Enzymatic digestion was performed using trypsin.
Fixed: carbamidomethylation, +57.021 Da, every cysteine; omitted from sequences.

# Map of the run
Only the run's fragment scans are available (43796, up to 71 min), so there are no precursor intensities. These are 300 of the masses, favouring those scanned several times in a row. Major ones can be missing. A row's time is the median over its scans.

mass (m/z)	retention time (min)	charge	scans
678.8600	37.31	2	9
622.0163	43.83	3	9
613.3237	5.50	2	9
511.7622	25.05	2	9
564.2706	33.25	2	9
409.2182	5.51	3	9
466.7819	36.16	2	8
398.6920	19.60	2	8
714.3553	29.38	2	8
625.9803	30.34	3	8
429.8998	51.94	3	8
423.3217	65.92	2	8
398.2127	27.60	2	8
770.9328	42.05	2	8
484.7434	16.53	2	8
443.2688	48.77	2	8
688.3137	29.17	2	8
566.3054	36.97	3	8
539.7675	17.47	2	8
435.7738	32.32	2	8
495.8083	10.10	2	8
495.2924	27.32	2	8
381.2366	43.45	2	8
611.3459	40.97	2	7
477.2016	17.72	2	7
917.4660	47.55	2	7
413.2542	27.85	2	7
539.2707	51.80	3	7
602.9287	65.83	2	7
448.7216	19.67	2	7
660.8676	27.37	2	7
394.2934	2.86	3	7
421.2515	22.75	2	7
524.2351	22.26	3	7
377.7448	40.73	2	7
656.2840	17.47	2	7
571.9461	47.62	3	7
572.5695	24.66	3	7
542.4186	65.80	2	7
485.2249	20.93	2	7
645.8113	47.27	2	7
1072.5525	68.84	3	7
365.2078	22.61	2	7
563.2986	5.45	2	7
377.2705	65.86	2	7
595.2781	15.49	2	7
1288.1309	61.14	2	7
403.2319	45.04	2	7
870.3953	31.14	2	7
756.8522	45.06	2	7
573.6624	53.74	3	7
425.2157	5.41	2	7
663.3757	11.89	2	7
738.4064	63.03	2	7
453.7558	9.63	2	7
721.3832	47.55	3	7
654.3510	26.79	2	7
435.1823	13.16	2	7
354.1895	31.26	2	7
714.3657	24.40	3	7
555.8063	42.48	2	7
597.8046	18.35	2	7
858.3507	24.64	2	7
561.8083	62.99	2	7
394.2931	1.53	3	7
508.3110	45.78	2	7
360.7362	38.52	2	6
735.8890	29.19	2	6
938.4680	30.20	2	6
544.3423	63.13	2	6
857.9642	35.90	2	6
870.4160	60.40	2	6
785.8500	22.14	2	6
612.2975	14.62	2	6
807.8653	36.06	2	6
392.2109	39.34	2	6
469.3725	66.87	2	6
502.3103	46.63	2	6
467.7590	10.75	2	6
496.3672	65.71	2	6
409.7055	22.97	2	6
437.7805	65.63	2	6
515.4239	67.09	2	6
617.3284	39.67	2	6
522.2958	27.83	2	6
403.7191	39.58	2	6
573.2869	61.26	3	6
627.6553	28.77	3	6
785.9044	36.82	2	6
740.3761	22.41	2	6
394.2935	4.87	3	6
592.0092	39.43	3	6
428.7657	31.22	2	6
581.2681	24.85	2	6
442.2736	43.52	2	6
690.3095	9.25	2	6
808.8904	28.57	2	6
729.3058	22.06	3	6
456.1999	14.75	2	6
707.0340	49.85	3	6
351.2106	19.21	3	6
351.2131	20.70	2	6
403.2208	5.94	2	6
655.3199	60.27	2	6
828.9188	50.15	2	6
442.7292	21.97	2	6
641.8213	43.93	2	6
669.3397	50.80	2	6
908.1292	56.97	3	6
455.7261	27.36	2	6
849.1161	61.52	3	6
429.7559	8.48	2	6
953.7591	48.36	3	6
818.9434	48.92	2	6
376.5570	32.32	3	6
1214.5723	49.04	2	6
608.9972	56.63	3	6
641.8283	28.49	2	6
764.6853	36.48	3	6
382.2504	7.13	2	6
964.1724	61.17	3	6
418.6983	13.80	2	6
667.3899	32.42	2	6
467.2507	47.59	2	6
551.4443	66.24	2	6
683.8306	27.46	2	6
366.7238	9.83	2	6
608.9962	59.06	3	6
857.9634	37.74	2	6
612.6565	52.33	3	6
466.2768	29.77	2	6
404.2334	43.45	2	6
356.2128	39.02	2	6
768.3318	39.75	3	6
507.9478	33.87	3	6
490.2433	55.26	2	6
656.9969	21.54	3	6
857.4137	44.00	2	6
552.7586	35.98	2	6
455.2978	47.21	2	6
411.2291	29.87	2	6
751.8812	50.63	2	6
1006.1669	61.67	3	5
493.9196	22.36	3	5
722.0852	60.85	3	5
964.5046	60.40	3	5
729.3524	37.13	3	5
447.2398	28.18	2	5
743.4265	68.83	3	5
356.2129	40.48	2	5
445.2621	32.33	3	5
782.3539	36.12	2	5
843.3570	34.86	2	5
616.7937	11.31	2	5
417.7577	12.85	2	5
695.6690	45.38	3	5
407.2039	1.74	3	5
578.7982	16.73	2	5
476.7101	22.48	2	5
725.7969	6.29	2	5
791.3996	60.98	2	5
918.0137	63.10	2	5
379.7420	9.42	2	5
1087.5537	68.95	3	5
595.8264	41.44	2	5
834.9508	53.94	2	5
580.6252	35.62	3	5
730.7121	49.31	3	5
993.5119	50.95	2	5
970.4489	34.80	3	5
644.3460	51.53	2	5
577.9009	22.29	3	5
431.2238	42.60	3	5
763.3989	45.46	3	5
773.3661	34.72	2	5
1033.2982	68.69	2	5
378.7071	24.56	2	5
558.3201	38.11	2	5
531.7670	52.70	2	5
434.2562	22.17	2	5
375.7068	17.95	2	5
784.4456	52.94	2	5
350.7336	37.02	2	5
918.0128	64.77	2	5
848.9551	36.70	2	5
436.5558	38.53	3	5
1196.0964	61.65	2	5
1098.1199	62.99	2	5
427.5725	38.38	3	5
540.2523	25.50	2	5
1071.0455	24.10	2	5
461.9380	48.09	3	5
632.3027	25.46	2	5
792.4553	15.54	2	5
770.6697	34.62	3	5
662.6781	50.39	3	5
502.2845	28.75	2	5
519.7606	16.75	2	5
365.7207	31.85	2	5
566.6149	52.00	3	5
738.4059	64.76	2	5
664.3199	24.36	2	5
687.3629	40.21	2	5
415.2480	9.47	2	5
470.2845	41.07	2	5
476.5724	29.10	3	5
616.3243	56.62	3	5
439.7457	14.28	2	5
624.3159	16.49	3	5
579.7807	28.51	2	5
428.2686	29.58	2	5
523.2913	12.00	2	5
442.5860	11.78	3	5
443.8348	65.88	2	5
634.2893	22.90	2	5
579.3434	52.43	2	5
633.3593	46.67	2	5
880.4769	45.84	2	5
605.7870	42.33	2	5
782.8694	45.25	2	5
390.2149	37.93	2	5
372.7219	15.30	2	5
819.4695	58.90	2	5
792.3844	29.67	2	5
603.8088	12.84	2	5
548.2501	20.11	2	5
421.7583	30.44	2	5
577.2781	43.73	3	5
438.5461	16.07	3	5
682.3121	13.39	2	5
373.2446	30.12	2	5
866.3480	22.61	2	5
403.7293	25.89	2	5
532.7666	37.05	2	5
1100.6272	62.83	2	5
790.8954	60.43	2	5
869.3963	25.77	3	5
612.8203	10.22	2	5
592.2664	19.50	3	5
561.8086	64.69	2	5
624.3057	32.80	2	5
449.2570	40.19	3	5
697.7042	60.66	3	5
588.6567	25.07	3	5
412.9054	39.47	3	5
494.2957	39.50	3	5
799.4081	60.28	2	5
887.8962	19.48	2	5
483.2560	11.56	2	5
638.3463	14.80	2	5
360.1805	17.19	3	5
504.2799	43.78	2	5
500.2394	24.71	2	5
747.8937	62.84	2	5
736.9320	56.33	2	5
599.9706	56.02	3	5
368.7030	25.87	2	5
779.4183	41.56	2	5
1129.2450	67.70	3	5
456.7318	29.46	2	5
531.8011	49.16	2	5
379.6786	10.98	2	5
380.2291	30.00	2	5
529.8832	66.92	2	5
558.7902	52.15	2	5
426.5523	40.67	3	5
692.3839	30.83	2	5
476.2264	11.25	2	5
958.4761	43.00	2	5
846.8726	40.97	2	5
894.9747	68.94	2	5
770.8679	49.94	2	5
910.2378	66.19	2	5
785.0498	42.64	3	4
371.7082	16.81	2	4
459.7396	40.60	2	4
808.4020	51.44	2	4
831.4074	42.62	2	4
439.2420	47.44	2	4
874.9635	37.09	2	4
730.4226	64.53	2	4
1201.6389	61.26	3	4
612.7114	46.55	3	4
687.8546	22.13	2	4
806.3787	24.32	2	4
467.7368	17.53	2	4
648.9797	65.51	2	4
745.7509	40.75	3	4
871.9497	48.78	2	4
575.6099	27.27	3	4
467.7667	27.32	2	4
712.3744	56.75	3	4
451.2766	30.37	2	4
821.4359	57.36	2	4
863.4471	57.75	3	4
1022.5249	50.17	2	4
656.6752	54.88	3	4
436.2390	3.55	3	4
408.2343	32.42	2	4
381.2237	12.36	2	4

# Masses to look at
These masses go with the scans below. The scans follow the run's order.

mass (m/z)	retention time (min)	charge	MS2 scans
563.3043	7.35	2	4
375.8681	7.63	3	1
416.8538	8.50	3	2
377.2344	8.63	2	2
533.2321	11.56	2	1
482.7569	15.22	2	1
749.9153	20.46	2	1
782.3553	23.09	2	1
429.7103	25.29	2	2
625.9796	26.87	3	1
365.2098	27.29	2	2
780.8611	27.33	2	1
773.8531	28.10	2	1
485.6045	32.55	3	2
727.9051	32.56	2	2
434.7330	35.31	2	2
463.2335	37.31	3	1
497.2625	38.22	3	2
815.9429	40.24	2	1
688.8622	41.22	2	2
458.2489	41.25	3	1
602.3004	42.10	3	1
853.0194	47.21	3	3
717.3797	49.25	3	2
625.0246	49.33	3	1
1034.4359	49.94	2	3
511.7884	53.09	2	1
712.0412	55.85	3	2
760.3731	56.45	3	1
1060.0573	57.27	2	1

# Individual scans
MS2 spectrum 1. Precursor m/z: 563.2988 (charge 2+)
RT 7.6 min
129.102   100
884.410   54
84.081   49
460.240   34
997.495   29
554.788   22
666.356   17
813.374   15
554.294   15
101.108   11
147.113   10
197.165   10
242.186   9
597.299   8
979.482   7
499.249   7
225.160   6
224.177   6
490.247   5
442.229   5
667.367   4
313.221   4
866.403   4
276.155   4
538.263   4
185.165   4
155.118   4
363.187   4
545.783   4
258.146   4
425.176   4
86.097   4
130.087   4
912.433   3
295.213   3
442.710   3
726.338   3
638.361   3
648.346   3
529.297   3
Leading candidate: KLASEHPSEK - high
Fragment matches: 147.113 y1; 276.155 y2; 363.187 y3; 460.240 y4; 597.299 y5; 726.338 y6; 813.374 y7; 884.410 y8; 442.710 y8^2+; 997.495 y9; 499.249 y9^2+; 242.186 b2; 313.221 b3; 529.297 b5; 666.356 b6; 979.482 b9; 490.247 b9^2+; 129.102 y1-H2O; 130.087 y1-NH3; 258.146 y2-H2O; 442.229 y4-H2O; 866.403 y8-H2O; 224.177 b2-H2O; 225.160 b2-NH3; 295.213 b3-H2O; 648.346 b6-H2O; 101.108 a1; 638.361 a6; 554.294 precursor-H2O^2+; 554.788 precursor-NH3^2+; 425.176 ASEH internal; 84.081 K-NH3 immonium; 86.097 L/I immonium

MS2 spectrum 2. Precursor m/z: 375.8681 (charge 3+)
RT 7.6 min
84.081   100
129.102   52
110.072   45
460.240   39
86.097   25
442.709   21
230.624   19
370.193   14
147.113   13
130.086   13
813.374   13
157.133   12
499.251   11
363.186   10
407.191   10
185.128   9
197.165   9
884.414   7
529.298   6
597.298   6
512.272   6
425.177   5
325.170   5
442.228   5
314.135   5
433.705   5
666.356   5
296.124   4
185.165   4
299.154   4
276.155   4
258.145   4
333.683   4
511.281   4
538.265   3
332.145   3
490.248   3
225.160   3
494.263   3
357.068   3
The same neutral mass as scan 1, in a different charge state and at about the same time. The peaks in common include scan 1's y2, y3, y4, y5, y7, y8, y8^2+ and y9^2+.
Leading candidate: KLASEHPSEK - high
Fragment matches: 147.113 y1; 276.155 y2; 363.186 y3; 460.240 y4; 230.624 y4^2+; 597.298 y5; 299.154 y5^2+; 813.374 y7; 407.191 y7^2+; 884.414 y8; 442.709 y8^2+; 499.251 y9^2+; 529.298 b5; 666.356 b6; 333.683 b6^2+; 490.248 b9^2+; 129.102 y1-H2O; 130.086 y1-NH3; 258.145 y2-H2O; 442.228 y4-H2O; 433.705 y8-H2O^2+; 225.160 b2-NH3; 512.272 b5-NH3; 325.170 b6-NH3^2+; 370.193 precursor-NH3^3+; 157.133 LA-CO internal; 185.128 LA internal; 296.124 PSE-H2O internal; 314.135 PSE internal; 425.177 ASEH internal; 84.081 K-NH3 immonium; 86.097 L/I immonium; 110.072 H immonium

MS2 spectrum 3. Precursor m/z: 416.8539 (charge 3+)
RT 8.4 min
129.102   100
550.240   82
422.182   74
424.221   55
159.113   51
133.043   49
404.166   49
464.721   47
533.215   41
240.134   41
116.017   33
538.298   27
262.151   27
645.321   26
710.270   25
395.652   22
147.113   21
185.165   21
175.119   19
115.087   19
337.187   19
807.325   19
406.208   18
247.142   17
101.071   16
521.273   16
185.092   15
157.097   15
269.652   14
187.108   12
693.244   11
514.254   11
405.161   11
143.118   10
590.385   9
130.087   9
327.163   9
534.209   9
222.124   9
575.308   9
Leading candidate: EKPSPCQCSR - high
Fragment matches: 175.119 y1; 262.151 y2; 422.182 y3; 550.240 y4; 710.270 y5; 807.325 y6; 404.166 y6^2+; 533.215 y4-NH3; 693.244 y5-NH3; 395.652 y6-NH3^2+; 240.134 b2-H2O; 337.187 b3-H2O; 424.221 b4-H2O; 521.273 b5-H2O; 157.097 PS-CO internal; 185.092 PS internal; 101.071 Q immonium; 133.043 C(cam) immonium

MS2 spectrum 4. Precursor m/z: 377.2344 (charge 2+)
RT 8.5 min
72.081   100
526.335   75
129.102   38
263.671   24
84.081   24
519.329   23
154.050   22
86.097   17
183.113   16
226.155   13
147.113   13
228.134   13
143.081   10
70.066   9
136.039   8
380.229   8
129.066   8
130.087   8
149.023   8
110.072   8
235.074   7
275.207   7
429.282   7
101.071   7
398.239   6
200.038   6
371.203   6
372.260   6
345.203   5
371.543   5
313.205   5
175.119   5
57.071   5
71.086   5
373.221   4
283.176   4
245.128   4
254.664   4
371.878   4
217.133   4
Leading candidate: GAVPGPKK - high
Fragment matches: 147.113 y1; 275.207 y2; 372.260 y3; 429.282 y4; 526.335 y5; 263.671 y5^2+; 313.205 y6^2+; 129.066 b2; 228.134 b3; 129.102 y1-H2O; 130.087 y1-NH3; 101.071 a2; 226.155 PK internal; 283.176 GPK internal; 380.229 PGPK internal; 70.066 P immonium; 72.081 V immonium; 84.081 K-NH3 immonium

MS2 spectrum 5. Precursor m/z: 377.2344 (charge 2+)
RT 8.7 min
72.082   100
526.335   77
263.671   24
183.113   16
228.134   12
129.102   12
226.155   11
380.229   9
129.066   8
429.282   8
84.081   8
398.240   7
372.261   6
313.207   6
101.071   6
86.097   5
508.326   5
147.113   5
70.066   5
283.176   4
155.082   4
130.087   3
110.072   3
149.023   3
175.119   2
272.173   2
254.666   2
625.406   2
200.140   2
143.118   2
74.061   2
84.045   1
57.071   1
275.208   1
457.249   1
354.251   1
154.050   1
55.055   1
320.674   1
The same precursor as scan 4 and at about the same time. Shared peaks include scan 4's b3, y1, y2, y3, y4, y5, y5^2+ and y6^2+.
Leading candidate: GAVPGPKK - high
Fragment matches: 147.113 y1; 275.208 y2; 372.261 y3; 429.282 y4; 526.335 y5; 263.671 y5^2+; 625.406 y6; 313.207 y6^2+; 129.066 b2; 228.134 b3; 129.102 y1-H2O; 130.087 y1-NH3; 354.251 y3-H2O; 101.071 a2; 200.140 a3; 155.082 PG internal; 226.155 PK internal; 283.176 GPK internal; 380.229 PGPK internal; 70.066 P immonium; 72.082 V immonium; 84.081 K-NH3 immonium

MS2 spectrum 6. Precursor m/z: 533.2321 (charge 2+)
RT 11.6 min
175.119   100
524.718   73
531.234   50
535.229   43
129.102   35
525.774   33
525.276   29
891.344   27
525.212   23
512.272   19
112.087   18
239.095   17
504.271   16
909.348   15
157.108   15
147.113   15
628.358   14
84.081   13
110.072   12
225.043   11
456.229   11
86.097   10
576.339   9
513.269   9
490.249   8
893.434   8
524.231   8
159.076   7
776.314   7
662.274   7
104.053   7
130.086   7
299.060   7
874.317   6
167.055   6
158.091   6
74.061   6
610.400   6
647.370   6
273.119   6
Leading candidate: RCVDMNDR - high
Fragment matches: 175.119 y1; 535.229 y4; 909.348 y7; 531.234 b4; 662.274 b5; 776.314 b6; 891.344 b7; 157.108 y1-H2O; 158.091 y1-NH3; 273.119 y2-NH3; 874.317 b7-NH3; 524.231 precursor-H2O^2+; 524.718 precursor-NH3^2+; 104.053 M immonium; 112.087 R-NH3 immonium

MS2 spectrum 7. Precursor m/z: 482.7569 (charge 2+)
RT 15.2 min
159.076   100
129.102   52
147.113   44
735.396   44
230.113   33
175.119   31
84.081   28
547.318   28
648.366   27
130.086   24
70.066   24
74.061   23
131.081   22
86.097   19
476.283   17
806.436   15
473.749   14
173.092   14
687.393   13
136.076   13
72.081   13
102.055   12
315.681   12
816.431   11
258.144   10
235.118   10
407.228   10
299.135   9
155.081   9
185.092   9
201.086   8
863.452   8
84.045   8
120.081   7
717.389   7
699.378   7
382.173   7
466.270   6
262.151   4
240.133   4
Leading candidate: TGASTATISR - high
Fragment matches: 175.119 y1; 262.151 y2; 476.283 y4; 547.318 y5; 648.366 y6; 735.396 y7; 806.436 y8; 863.452 y9; 159.076 b2; 230.113 b3; 315.681 y6-H2O^2+; 717.389 y7-H2O; 299.135 b4-H2O; 74.061 a1; 131.081 a2; 473.749 precursor-H2O^2+; 155.081 TA-H2O internal; 173.092 TA internal; 86.097 L/I immonium

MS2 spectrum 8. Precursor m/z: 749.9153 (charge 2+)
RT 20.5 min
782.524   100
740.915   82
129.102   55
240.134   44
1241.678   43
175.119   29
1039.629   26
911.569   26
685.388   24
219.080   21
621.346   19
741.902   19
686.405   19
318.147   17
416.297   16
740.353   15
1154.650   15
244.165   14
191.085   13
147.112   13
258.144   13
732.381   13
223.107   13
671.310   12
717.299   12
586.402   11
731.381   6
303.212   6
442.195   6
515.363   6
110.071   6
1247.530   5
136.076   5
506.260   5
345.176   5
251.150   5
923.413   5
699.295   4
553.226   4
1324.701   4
Leading candidate: EKSDQEPVAVLKR - high
Fragment matches: 175.119 y1; 303.212 y2; 416.297 y3; 515.363 y4; 586.402 y5; 782.524 y7; 911.569 y8; 1039.629 y9; 1154.650 y10; 1241.678 y11; 621.346 y11^2+; 685.388 y12^2+; 258.144 b2; 345.176 b3; 717.299 b6; 1324.701 b12; 240.134 b2-H2O; 442.195 b4-H2O; 699.295 b6-H2O; 740.915 precursor-H2O^2+

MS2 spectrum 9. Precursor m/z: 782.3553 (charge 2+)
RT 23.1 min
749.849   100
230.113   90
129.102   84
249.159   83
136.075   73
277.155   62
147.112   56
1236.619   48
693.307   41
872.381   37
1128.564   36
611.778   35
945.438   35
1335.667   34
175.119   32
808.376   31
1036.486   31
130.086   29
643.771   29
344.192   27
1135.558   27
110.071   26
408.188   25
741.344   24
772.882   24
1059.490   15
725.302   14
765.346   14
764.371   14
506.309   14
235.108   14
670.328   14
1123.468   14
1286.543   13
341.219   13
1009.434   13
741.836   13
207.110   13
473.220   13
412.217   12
Leading candidate: IYYNHSDYVGGM(+15.99)K as its M+1 isotope - high
Fragment matches: 147.112 y1; 408.188 y4; 670.328 y6; 872.381 y8; 1009.434 y9; 1123.468 y10; 1286.543 y11; 643.771 y11^2+; 725.302 y12^2+; 277.155 b2; 129.102 y1-H2O; 130.086 y1-NH3; 344.192 y4-CH4SO; 808.376 y8-CH4SO; 945.438 y9-CH4SO; 611.778 y11-CH4SO^2+; 693.307 y12-CH4SO^2+; 249.159 a2; 412.217 a3; 749.849 precursor-CH4SO^2+; 110.071 H immonium; 136.075 Y immonium

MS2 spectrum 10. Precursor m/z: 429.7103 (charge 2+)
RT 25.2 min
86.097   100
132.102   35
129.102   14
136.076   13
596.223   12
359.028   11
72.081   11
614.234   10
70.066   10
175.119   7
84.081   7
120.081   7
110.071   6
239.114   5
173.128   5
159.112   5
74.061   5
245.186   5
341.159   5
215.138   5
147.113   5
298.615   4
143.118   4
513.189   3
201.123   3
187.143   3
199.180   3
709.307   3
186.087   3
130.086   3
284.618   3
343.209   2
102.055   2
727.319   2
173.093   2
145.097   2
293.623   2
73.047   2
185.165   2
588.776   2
Leading candidate: HTCGGTLI - fairly high
Fragment matches: 132.102 y1; 245.186 y2; 239.114 b2; 513.189 b5; 614.234 b6; 727.319 b7; 596.223 b6-H2O; 298.615 b6-H2O^2+; 709.307 b7-H2O; 187.143 TL-CO internal; 215.138 TL internal; 74.061 T immonium; 86.097 L/I immonium; 110.071 H immonium

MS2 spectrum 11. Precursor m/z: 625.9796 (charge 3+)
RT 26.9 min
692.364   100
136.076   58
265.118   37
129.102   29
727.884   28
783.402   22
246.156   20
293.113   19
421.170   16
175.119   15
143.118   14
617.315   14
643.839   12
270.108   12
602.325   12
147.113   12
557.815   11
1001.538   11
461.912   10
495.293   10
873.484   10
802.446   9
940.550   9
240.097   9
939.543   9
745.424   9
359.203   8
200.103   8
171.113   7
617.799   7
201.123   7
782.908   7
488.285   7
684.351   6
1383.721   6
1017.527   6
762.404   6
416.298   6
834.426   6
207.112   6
Leading candidate: YEQAPNDIQAKEIEAR as its M+1 isotope - high
Fragment matches: 175.119 y1; 246.156 y2; 488.285 y4; 745.424 y6; 643.839 y11^2+; 1383.721 y12; 692.364 y12^2+; 727.884 y13^2+; 293.113 b2; 421.170 b3; 782.908 y14-H2O^2+; 783.402 y14-NH3^2+; 265.118 a2; 200.103 QA internal; 136.076 Y immonium

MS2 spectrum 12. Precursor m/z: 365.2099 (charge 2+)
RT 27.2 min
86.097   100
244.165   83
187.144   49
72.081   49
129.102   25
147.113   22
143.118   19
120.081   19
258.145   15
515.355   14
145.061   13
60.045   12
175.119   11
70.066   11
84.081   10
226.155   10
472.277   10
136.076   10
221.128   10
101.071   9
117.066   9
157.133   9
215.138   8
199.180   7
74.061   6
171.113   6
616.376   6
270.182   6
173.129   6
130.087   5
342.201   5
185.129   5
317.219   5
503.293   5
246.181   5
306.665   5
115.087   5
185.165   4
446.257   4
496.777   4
Leading candidate: SLGIDPK - fairly high
Fragment matches: 147.113 y1; 244.165 y2; 472.277 y4; 258.145 b3; 129.102 y1-H2O; 130.087 y1-NH3; 226.155 y2-H2O; 60.045 a1; 173.129 a2; 143.118 LG-CO internal; 171.113 LG internal; 70.066 P immonium; 84.081 K-NH3 immonium; 86.097 L/I immonium

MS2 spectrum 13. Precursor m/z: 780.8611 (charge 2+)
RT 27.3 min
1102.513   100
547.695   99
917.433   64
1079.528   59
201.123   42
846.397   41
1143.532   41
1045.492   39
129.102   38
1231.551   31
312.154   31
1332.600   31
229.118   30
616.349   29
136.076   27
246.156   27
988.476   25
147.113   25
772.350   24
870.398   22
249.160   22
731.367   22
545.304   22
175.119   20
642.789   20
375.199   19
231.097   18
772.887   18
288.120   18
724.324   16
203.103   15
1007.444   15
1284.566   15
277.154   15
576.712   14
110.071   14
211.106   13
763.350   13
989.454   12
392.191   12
Leading candidate: no peptide assigned

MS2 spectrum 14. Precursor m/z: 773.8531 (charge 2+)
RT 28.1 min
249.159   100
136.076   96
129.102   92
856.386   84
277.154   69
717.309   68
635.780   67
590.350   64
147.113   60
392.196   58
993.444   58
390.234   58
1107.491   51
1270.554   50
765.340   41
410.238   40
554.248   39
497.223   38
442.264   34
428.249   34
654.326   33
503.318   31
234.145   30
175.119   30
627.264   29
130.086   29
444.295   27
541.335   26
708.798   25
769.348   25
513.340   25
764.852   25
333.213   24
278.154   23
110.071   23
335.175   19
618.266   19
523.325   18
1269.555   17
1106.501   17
Leading candidate: IYYNHSDYVGGMK - high
Fragment matches: 147.113 y1; 278.154 y2; 335.175 y3; 392.196 y4; 654.326 y6; 769.348 y7; 856.386 y8; 993.444 y9; 497.223 y9^2+; 1107.491 y10; 554.248 y10^2+; 1270.554 y11; 635.780 y11^2+; 717.309 y12^2+; 277.154 b2; 1269.555 b11; 129.102 y1-H2O; 130.086 y1-NH3; 627.264 y11-NH3^2+; 708.798 y12-NH3^2+; 249.159 a2; 764.852 precursor-H2O^2+; 765.340 precursor-NH3^2+; 110.071 H immonium; 136.076 Y immonium

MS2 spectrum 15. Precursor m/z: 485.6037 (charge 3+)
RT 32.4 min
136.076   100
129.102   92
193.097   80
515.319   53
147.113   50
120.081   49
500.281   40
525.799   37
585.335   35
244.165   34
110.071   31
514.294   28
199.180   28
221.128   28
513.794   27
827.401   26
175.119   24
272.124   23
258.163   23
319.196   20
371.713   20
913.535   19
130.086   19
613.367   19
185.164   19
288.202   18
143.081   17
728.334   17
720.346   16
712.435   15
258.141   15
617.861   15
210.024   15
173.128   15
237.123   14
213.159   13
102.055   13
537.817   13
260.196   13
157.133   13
Leading candidate: GYIAHGEVLPVATK - high
Fragment matches: 147.113 y1; 319.196 y3; 515.319 y5; 258.163 y5^2+; 913.535 y9; 525.799 y10^2+; 617.861 y12^2+; 728.334 b7; 827.401 b8; 129.102 y1-H2O; 130.086 y1-NH3; 193.097 a2; 185.164 VL-CO internal; 213.159 VL internal; 102.055 E immonium; 110.071 H immonium; 136.076 Y immonium

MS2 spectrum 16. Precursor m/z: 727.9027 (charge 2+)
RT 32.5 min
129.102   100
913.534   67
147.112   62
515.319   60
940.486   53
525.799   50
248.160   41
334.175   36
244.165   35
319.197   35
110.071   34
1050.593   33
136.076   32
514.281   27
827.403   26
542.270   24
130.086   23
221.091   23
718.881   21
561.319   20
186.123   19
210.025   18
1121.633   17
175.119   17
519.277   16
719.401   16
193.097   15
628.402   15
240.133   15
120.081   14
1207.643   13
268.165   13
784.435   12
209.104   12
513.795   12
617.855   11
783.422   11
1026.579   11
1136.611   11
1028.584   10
The same neutral mass as scan 15, at another charge and at about the same time. Shared peaks include that scan's b8, y1, y3, y5, y9, y10^2+ and y12^2+.
Leading candidate: GYIAHGEVLPVATK - high
Fragment matches: 147.112 y1; 248.160 y2; 319.197 y3; 515.319 y5; 628.402 y6; 913.534 y9; 1050.593 y10; 525.799 y10^2+; 1121.633 y11; 561.319 y11^2+; 617.855 y12^2+; 221.091 b2; 334.175 b3; 542.270 b5; 827.403 b8; 940.486 b9; 519.277 b10^2+; 1136.611 b11; 1207.643 b12; 129.102 y1-H2O; 130.086 y1-NH3; 193.097 a2; 209.104 AH internal; 268.165 PVA internal; 110.071 H immonium; 136.076 Y immonium

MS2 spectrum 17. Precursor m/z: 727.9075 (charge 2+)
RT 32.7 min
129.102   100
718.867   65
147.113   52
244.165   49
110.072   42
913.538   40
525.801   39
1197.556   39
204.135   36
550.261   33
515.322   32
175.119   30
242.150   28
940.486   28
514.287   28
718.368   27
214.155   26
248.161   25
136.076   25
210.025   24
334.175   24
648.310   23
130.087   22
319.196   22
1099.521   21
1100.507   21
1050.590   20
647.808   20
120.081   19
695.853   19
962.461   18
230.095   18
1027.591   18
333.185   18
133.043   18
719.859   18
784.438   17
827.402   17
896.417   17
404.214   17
Same precursor as scan 16 and at about the same time. Shared peaks include that scan's b9, y1, y2, y3, y5, y9, y10 and y10^2+.
Leading candidate: GYIAHGEVLPVATK - high
Fragment matches: 147.113 y1; 248.161 y2; 319.196 y3; 515.322 y5; 913.538 y9; 1050.590 y10; 525.801 y10^2+; 334.175 b3; 827.402 b8; 940.486 b9; 129.102 y1-H2O; 130.087 y1-NH3; 110.072 H immonium; 136.076 Y immonium

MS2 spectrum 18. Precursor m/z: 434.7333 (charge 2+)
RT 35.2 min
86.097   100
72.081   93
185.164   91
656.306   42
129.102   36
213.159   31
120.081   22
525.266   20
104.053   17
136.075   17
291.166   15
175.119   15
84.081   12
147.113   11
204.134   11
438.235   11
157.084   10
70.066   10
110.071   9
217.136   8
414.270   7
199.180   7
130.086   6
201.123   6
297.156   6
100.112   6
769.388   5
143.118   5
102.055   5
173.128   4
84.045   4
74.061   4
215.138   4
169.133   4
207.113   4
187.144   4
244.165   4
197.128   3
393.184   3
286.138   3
Leading candidate: VLMSFSGK - high
Fragment matches: 147.113 y1; 204.134 y2; 291.166 y3; 438.235 y4; 525.266 y5; 656.306 y6; 769.388 y7; 213.159 b2; 129.102 y1-H2O; 130.086 y1-NH3; 185.164 a2; 72.081 V immonium; 84.081 K-NH3 immonium; 86.097 L/I immonium; 104.053 M immonium; 120.081 F immonium

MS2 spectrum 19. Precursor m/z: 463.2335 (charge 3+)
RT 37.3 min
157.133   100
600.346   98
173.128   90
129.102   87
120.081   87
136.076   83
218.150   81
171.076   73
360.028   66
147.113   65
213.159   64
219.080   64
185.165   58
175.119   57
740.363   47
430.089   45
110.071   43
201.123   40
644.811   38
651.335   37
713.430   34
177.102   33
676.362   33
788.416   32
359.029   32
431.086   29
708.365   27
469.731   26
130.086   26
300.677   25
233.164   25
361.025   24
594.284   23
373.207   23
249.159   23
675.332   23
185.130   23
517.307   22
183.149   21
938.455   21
Leading candidate: VTDFHLDNLDAK - high
Fragment matches: 147.113 y1; 218.150 y2; 675.332 y6; 788.416 y7; 594.284 y10^2+; 644.811 y11^2+; 201.123 b2; 129.102 y1-H2O; 130.086 y1-NH3; 173.128 a2; 110.071 H immonium; 120.081 F immonium

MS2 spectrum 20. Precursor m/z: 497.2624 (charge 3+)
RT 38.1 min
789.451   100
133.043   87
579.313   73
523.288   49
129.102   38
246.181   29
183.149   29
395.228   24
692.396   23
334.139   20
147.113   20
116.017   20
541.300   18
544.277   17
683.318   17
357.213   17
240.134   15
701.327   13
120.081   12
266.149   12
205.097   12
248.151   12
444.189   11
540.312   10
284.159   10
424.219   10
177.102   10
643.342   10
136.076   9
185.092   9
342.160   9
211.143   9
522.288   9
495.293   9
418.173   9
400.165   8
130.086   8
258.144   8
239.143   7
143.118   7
Leading candidate: EKPSVCPLGFEVK - high
Fragment matches: 147.113 y1; 246.181 y2; 522.288 y4; 579.313 y5; 692.396 y6; 789.451 y7; 395.228 y7^2+; 258.144 b2; 541.300 b5; 701.327 b6; 129.102 y1-H2O; 130.086 y1-NH3; 357.213 y3-H2O; 240.134 b2-H2O; 424.219 b4-H2O; 523.288 b5-H2O; 683.318 b6-H2O; 342.160 b6-H2O^2+; 177.102 GF-CO internal; 183.149 PL-CO internal; 185.092 PS internal; 205.097 GF internal; 211.143 PL internal; 266.149 PSV-H2O internal; 284.159 PSV internal; 334.139 GFE internal; 444.189 PSVC internal; 544.277 PLGFE internal; 643.342 PLGFEV internal; 120.081 F immonium; 133.043 C(cam) immonium

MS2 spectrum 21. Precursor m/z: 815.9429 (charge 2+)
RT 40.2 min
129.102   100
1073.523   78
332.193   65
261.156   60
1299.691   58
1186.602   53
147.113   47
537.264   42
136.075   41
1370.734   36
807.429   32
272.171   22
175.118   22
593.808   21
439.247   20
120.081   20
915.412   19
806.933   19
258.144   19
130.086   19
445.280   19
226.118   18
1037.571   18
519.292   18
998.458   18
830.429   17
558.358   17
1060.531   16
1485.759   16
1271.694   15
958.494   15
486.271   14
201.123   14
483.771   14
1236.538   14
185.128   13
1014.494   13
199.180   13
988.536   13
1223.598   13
Leading candidate: SRIESGSLQDLIANK - high
Fragment matches: 147.113 y1; 261.156 y2; 332.193 y3; 445.280 y4; 558.358 y5; 486.271 b4; 830.429 b8; 958.494 b9; 1073.523 b10; 537.264 b10^2+; 1186.602 b11; 593.808 b11^2+; 1299.691 b12; 1370.734 b13; 129.102 y1-H2O; 130.086 y1-NH3; 1271.694 a12; 806.933 precursor-H2O^2+; 807.429 precursor-NH3^2+; 185.128 IA internal; 201.123 SL internal; 258.144 GSL internal

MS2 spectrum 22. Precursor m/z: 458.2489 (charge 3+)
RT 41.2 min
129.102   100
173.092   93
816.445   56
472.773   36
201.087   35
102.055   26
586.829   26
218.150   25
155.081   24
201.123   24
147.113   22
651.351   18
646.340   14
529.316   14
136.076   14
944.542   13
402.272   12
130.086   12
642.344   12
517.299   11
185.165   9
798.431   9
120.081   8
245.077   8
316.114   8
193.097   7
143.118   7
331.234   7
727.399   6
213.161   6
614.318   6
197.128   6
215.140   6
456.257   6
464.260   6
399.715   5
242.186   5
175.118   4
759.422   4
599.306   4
Leading candidate: AEDIKGIEDALAK - high
Fragment matches: 147.113 y1; 218.150 y2; 331.234 y3; 402.272 y4; 517.299 y5; 646.340 y6; 759.422 y7; 816.445 y8; 944.542 y9; 472.773 y9^2+; 529.316 y10^2+; 586.829 y11^2+; 651.351 y12^2+; 201.087 b2; 316.114 b3; 614.318 b6; 727.399 b7; 129.102 y1-H2O; 130.086 y1-NH3; 201.123 y2-NH3; 798.431 y8-H2O; 464.260 y9-NH3^2+; 642.344 y12-H2O^2+; 173.092 a2; 242.186 IK internal; 245.077 ED internal; 102.055 E immonium

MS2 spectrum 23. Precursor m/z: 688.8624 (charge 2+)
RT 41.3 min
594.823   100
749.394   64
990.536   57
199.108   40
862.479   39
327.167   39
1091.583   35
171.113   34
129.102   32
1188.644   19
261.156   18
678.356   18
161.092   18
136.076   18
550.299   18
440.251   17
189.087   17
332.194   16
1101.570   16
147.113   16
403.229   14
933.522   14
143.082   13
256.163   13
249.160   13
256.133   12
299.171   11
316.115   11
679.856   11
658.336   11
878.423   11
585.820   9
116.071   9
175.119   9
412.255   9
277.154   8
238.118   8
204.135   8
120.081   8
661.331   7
Leading candidate: STPTGAIAQFAAGGK - high
Fragment matches: 147.113 y1; 204.135 y2; 261.156 y3; 332.194 y4; 403.229 y5; 550.299 y6; 678.356 y7; 749.394 y8; 862.479 y9; 933.522 y10; 990.536 y11; 1091.583 y12; 1188.644 y13; 594.823 y13^2+; 189.087 b2; 129.102 y1-H2O; 661.331 y7-NH3; 585.820 y13-H2O^2+; 161.092 a2; 679.856 precursor-H2O^2+; 143.082 AA internal; 171.113 TP-CO internal; 199.108 TP internal; 256.163 AIA internal; 327.167 PTGA internal; 440.251 PTGAI internal; 120.081 F immonium

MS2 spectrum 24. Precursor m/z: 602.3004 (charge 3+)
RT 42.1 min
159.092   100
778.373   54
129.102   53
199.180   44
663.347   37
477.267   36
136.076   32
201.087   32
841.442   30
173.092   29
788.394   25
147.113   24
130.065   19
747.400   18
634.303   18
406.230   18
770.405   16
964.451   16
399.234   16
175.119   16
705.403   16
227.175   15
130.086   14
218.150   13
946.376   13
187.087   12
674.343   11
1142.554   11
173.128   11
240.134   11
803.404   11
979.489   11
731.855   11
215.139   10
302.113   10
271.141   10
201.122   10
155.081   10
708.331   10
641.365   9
Leading candidate: AELEKGAAAWDWASTAK - high
Fragment matches: 147.113 y1; 218.150 y2; 406.230 y4; 477.267 y5; 663.347 y6; 778.373 y7; 964.451 y8; 201.087 b2; 770.405 b8; 841.442 b9; 1142.554 b11; 129.102 y1-H2O; 130.086 y1-NH3; 201.122 y2-NH3; 173.092 a2; 271.141 GAAA internal; 302.113 WD internal; 159.092 W immonium

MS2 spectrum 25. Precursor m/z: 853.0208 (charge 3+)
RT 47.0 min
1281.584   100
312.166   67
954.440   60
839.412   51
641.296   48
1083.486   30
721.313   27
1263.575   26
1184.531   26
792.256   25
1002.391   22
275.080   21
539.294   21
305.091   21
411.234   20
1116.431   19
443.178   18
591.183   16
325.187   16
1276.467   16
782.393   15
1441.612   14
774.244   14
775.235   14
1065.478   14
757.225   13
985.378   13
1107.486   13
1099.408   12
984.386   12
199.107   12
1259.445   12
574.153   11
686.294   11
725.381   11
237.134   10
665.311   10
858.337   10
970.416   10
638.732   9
Leading candidate: SGCNGDSGGPLNCPTEDGGWQVHGV - high
Fragment matches: 312.166 y3; 411.234 y4; 539.294 y5; 782.393 y7; 839.412 y8; 954.440 y9; 1083.486 y10; 1184.531 y11; 1281.584 y12; 641.296 y12^2+; 1441.612 y13; 721.313 y13^2+; 305.091 b3; 591.183 b6; 792.256 b9; 1002.391 b11; 1116.431 b12; 1276.467 b13; 1065.478 y10-H2O; 1263.575 y12-H2O; 574.153 b6-NH3; 774.244 b9-H2O; 775.235 b9-NH3; 984.386 b11-H2O; 1099.408 b12-NH3; 1259.445 b13-NH3; 199.107 PT internal; 237.134 VH internal; 275.080 CN internal; 325.187 PLN internal; 443.178 PTED internal

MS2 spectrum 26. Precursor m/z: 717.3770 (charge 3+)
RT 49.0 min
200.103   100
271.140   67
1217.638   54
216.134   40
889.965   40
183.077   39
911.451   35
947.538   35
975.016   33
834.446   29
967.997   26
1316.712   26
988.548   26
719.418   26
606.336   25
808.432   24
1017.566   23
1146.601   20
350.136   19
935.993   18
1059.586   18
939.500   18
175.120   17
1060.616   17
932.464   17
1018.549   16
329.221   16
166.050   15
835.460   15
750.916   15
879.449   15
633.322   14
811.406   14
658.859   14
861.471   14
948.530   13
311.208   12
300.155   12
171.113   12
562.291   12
Leading candidate: SKIAEYM(+15.99)NHLIDIGVAGFR - high
Fragment matches: 175.120 y1; 606.336 y6; 719.418 y7; 834.446 y8; 947.538 y9; 1060.616 y10; 811.406 y14^2+; 911.451 y16^2+; 967.997 y17^2+; 216.134 b2; 329.221 b3; 879.449 y16-CH4SO^2+; 935.993 y17-CH4SO^2+; 311.208 b3-H2O

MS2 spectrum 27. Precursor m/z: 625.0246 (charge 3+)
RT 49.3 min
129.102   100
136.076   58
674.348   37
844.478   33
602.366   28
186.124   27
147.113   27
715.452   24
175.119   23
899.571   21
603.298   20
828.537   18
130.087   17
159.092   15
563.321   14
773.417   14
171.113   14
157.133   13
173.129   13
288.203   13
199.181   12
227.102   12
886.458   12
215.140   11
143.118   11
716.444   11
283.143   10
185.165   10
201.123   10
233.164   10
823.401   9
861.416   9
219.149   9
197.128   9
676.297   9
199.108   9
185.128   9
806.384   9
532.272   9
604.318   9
Leading candidate: GKPTNSEFIALIADKIR - high
Fragment matches: 175.119 y1; 288.203 y2; 602.366 y5; 715.452 y6; 828.537 y7; 899.571 y8; 844.478 y15^2+; 563.321 y15^3+; 186.124 b2; 861.416 b8; 676.297 PTNSEF internal

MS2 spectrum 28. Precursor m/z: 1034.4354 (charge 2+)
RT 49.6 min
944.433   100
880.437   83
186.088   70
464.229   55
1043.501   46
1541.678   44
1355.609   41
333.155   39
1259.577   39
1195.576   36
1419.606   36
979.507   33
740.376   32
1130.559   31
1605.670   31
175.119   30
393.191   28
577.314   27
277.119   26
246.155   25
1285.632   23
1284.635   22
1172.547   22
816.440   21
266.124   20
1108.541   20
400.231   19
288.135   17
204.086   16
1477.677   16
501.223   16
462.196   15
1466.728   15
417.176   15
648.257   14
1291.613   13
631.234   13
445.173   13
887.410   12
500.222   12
Leading candidate: ANFMGECTEVGMYIAMSR as its M+1 isotope - fairly high
Fragment matches: 175.119 y1; 393.191 y3; 464.229 y4; 577.314 y5; 740.376 y6; 186.088 b2; 333.155 b3

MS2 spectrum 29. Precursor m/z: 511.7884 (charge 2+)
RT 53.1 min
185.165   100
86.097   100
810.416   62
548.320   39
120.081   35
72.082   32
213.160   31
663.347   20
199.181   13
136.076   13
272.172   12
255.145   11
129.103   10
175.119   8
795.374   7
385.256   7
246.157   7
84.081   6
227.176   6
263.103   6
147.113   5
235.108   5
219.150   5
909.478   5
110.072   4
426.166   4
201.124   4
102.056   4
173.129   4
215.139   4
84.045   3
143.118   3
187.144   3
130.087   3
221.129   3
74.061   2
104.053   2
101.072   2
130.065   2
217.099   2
Leading candidate: LVFDYLPR - high
Fragment matches: 175.119 y1; 272.172 y2; 385.256 y3; 548.320 y4; 663.347 y5; 810.416 y6; 909.478 y7; 213.160 b2; 255.145 y2-NH3; 185.165 a2; 235.108 FD-CO internal; 263.103 FD internal; 426.166 FDY internal; 72.082 V immonium; 86.097 L/I immonium; 120.081 F immonium; 136.076 Y immonium

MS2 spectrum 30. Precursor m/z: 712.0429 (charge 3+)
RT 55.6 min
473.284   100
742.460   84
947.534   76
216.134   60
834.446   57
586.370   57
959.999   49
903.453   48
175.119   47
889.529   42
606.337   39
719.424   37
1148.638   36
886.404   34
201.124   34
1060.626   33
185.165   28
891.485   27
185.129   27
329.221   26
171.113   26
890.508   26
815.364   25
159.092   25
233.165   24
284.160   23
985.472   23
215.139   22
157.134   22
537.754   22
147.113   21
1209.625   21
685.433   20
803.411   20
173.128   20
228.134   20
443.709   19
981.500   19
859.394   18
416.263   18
Compared with scan 26, the neutral mass is about 16.00 Da lighter. Shared peaks include that scan's b2, b3, y1, y6, y7, y8, y9 and y10. Moved by the same mass, divided by the ion's charge: that scan's y14^2+ to 803.411, y16^2+ to 903.453, y17^2+ to 959.999.
Leading candidate: SKIAEYMNHLIDIGVAGFR - high
Fragment matches: 175.119 y1; 606.337 y6; 719.424 y7; 834.446 y8; 947.534 y9; 1060.626 y10; 803.411 y14^2+; 903.453 y16^2+; 959.999 y17^2+; 216.134 b2; 329.221 b3; 537.754 b9^2+; 228.134 GVA internal

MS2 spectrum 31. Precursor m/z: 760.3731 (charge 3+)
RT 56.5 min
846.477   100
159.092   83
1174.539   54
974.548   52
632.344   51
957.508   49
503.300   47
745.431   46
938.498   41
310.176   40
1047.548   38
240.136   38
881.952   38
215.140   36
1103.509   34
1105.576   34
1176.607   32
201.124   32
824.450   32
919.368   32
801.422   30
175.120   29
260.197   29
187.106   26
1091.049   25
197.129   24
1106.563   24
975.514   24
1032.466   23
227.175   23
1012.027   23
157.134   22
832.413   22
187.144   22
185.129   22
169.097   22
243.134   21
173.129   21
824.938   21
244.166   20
Leading candidate: SGWDDEKTIAAMQTLEGWIK - high
Fragment matches: 260.197 y2; 503.300 y4; 632.344 y5; 745.431 y6; 846.477 y7; 974.548 y8; 1105.576 y9; 1176.607 y10; 919.368 b8; 1032.466 b9; 1103.509 b10; 1174.539 b11; 957.508 y8-NH3; 157.134 IA-CO internal; 185.129 IA internal; 187.144 TI-CO internal; 197.129 TI-H2O internal; 215.140 TI internal; 243.134 LE internal; 159.092 W immonium

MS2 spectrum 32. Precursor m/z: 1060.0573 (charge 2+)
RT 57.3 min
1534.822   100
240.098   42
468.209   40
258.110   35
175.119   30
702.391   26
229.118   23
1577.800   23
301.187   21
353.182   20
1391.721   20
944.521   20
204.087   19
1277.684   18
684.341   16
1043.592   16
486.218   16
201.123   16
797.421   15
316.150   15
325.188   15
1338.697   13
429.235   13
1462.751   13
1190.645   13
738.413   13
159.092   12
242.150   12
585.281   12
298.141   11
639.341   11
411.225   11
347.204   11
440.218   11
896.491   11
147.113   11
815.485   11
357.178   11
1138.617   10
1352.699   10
Leading candidate: EQIDVPVNEMLIVELYSK - fairly high
Fragment matches: 147.113 y1; 639.341 y5; 738.413 y6; 1338.697 y11; 1534.822 y13; 258.110 b2; 486.218 b4; 585.281 b5; 240.098 b2-H2O; 353.182 b3-H2O; 468.209 b4-H2O; 1462.751 b13-H2O; 201.123 ID-CO internal; 229.118 ID internal; 242.150 QI internal; 357.178 QID internal; 411.225 DVPV internal; 440.218 PVNE internal; 684.341 PVNEML internal

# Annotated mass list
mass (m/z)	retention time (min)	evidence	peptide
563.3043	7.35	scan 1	KLASEHPSEK
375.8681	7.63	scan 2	KLASEHPSEK
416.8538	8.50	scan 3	EKPSPCQCSR
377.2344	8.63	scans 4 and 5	GAVPGPKK
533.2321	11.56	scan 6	RCVDMNDR
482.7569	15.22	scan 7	TGASTATISR
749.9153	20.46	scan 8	EKSDQEPVAVLKR
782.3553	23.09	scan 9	IYYNHSDYVGGM(+15.99)K as its M+1 isotope
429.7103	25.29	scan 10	HTCGGTLI
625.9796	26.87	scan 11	YEQAPNDIQAKEIEAR as its M+1 isotope
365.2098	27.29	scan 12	SLGIDPK
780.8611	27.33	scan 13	not assigned
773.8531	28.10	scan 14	IYYNHSDYVGGMK
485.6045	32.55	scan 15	GYIAHGEVLPVATK
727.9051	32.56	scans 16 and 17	GYIAHGEVLPVATK
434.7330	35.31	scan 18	VLMSFSGK
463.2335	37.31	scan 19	VTDFHLDNLDAK
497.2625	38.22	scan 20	EKPSVCPLGFEVK
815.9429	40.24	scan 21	SRIESGSLQDLIANK
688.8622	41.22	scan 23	STPTGAIAQFAAGGK
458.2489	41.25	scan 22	AEDIKGIEDALAK
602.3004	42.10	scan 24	AELEKGAAAWDWASTAK
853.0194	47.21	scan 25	SGCNGDSGGPLNCPTEDGGWQVHGV
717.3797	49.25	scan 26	SKIAEYM(+15.99)NHLIDIGVAGFR
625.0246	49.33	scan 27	GKPTNSEFIALIADKIR
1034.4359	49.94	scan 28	ANFMGECTEVGMYIAMSR as its M+1 isotope
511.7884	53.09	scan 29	LVFDYLPR
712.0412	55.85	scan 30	SKIAEYMNHLIDIGVAGFR
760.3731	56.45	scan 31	SGWDDEKTIAAMQTLEGWIK
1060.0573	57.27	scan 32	EQIDVPVNEMLIVELYSK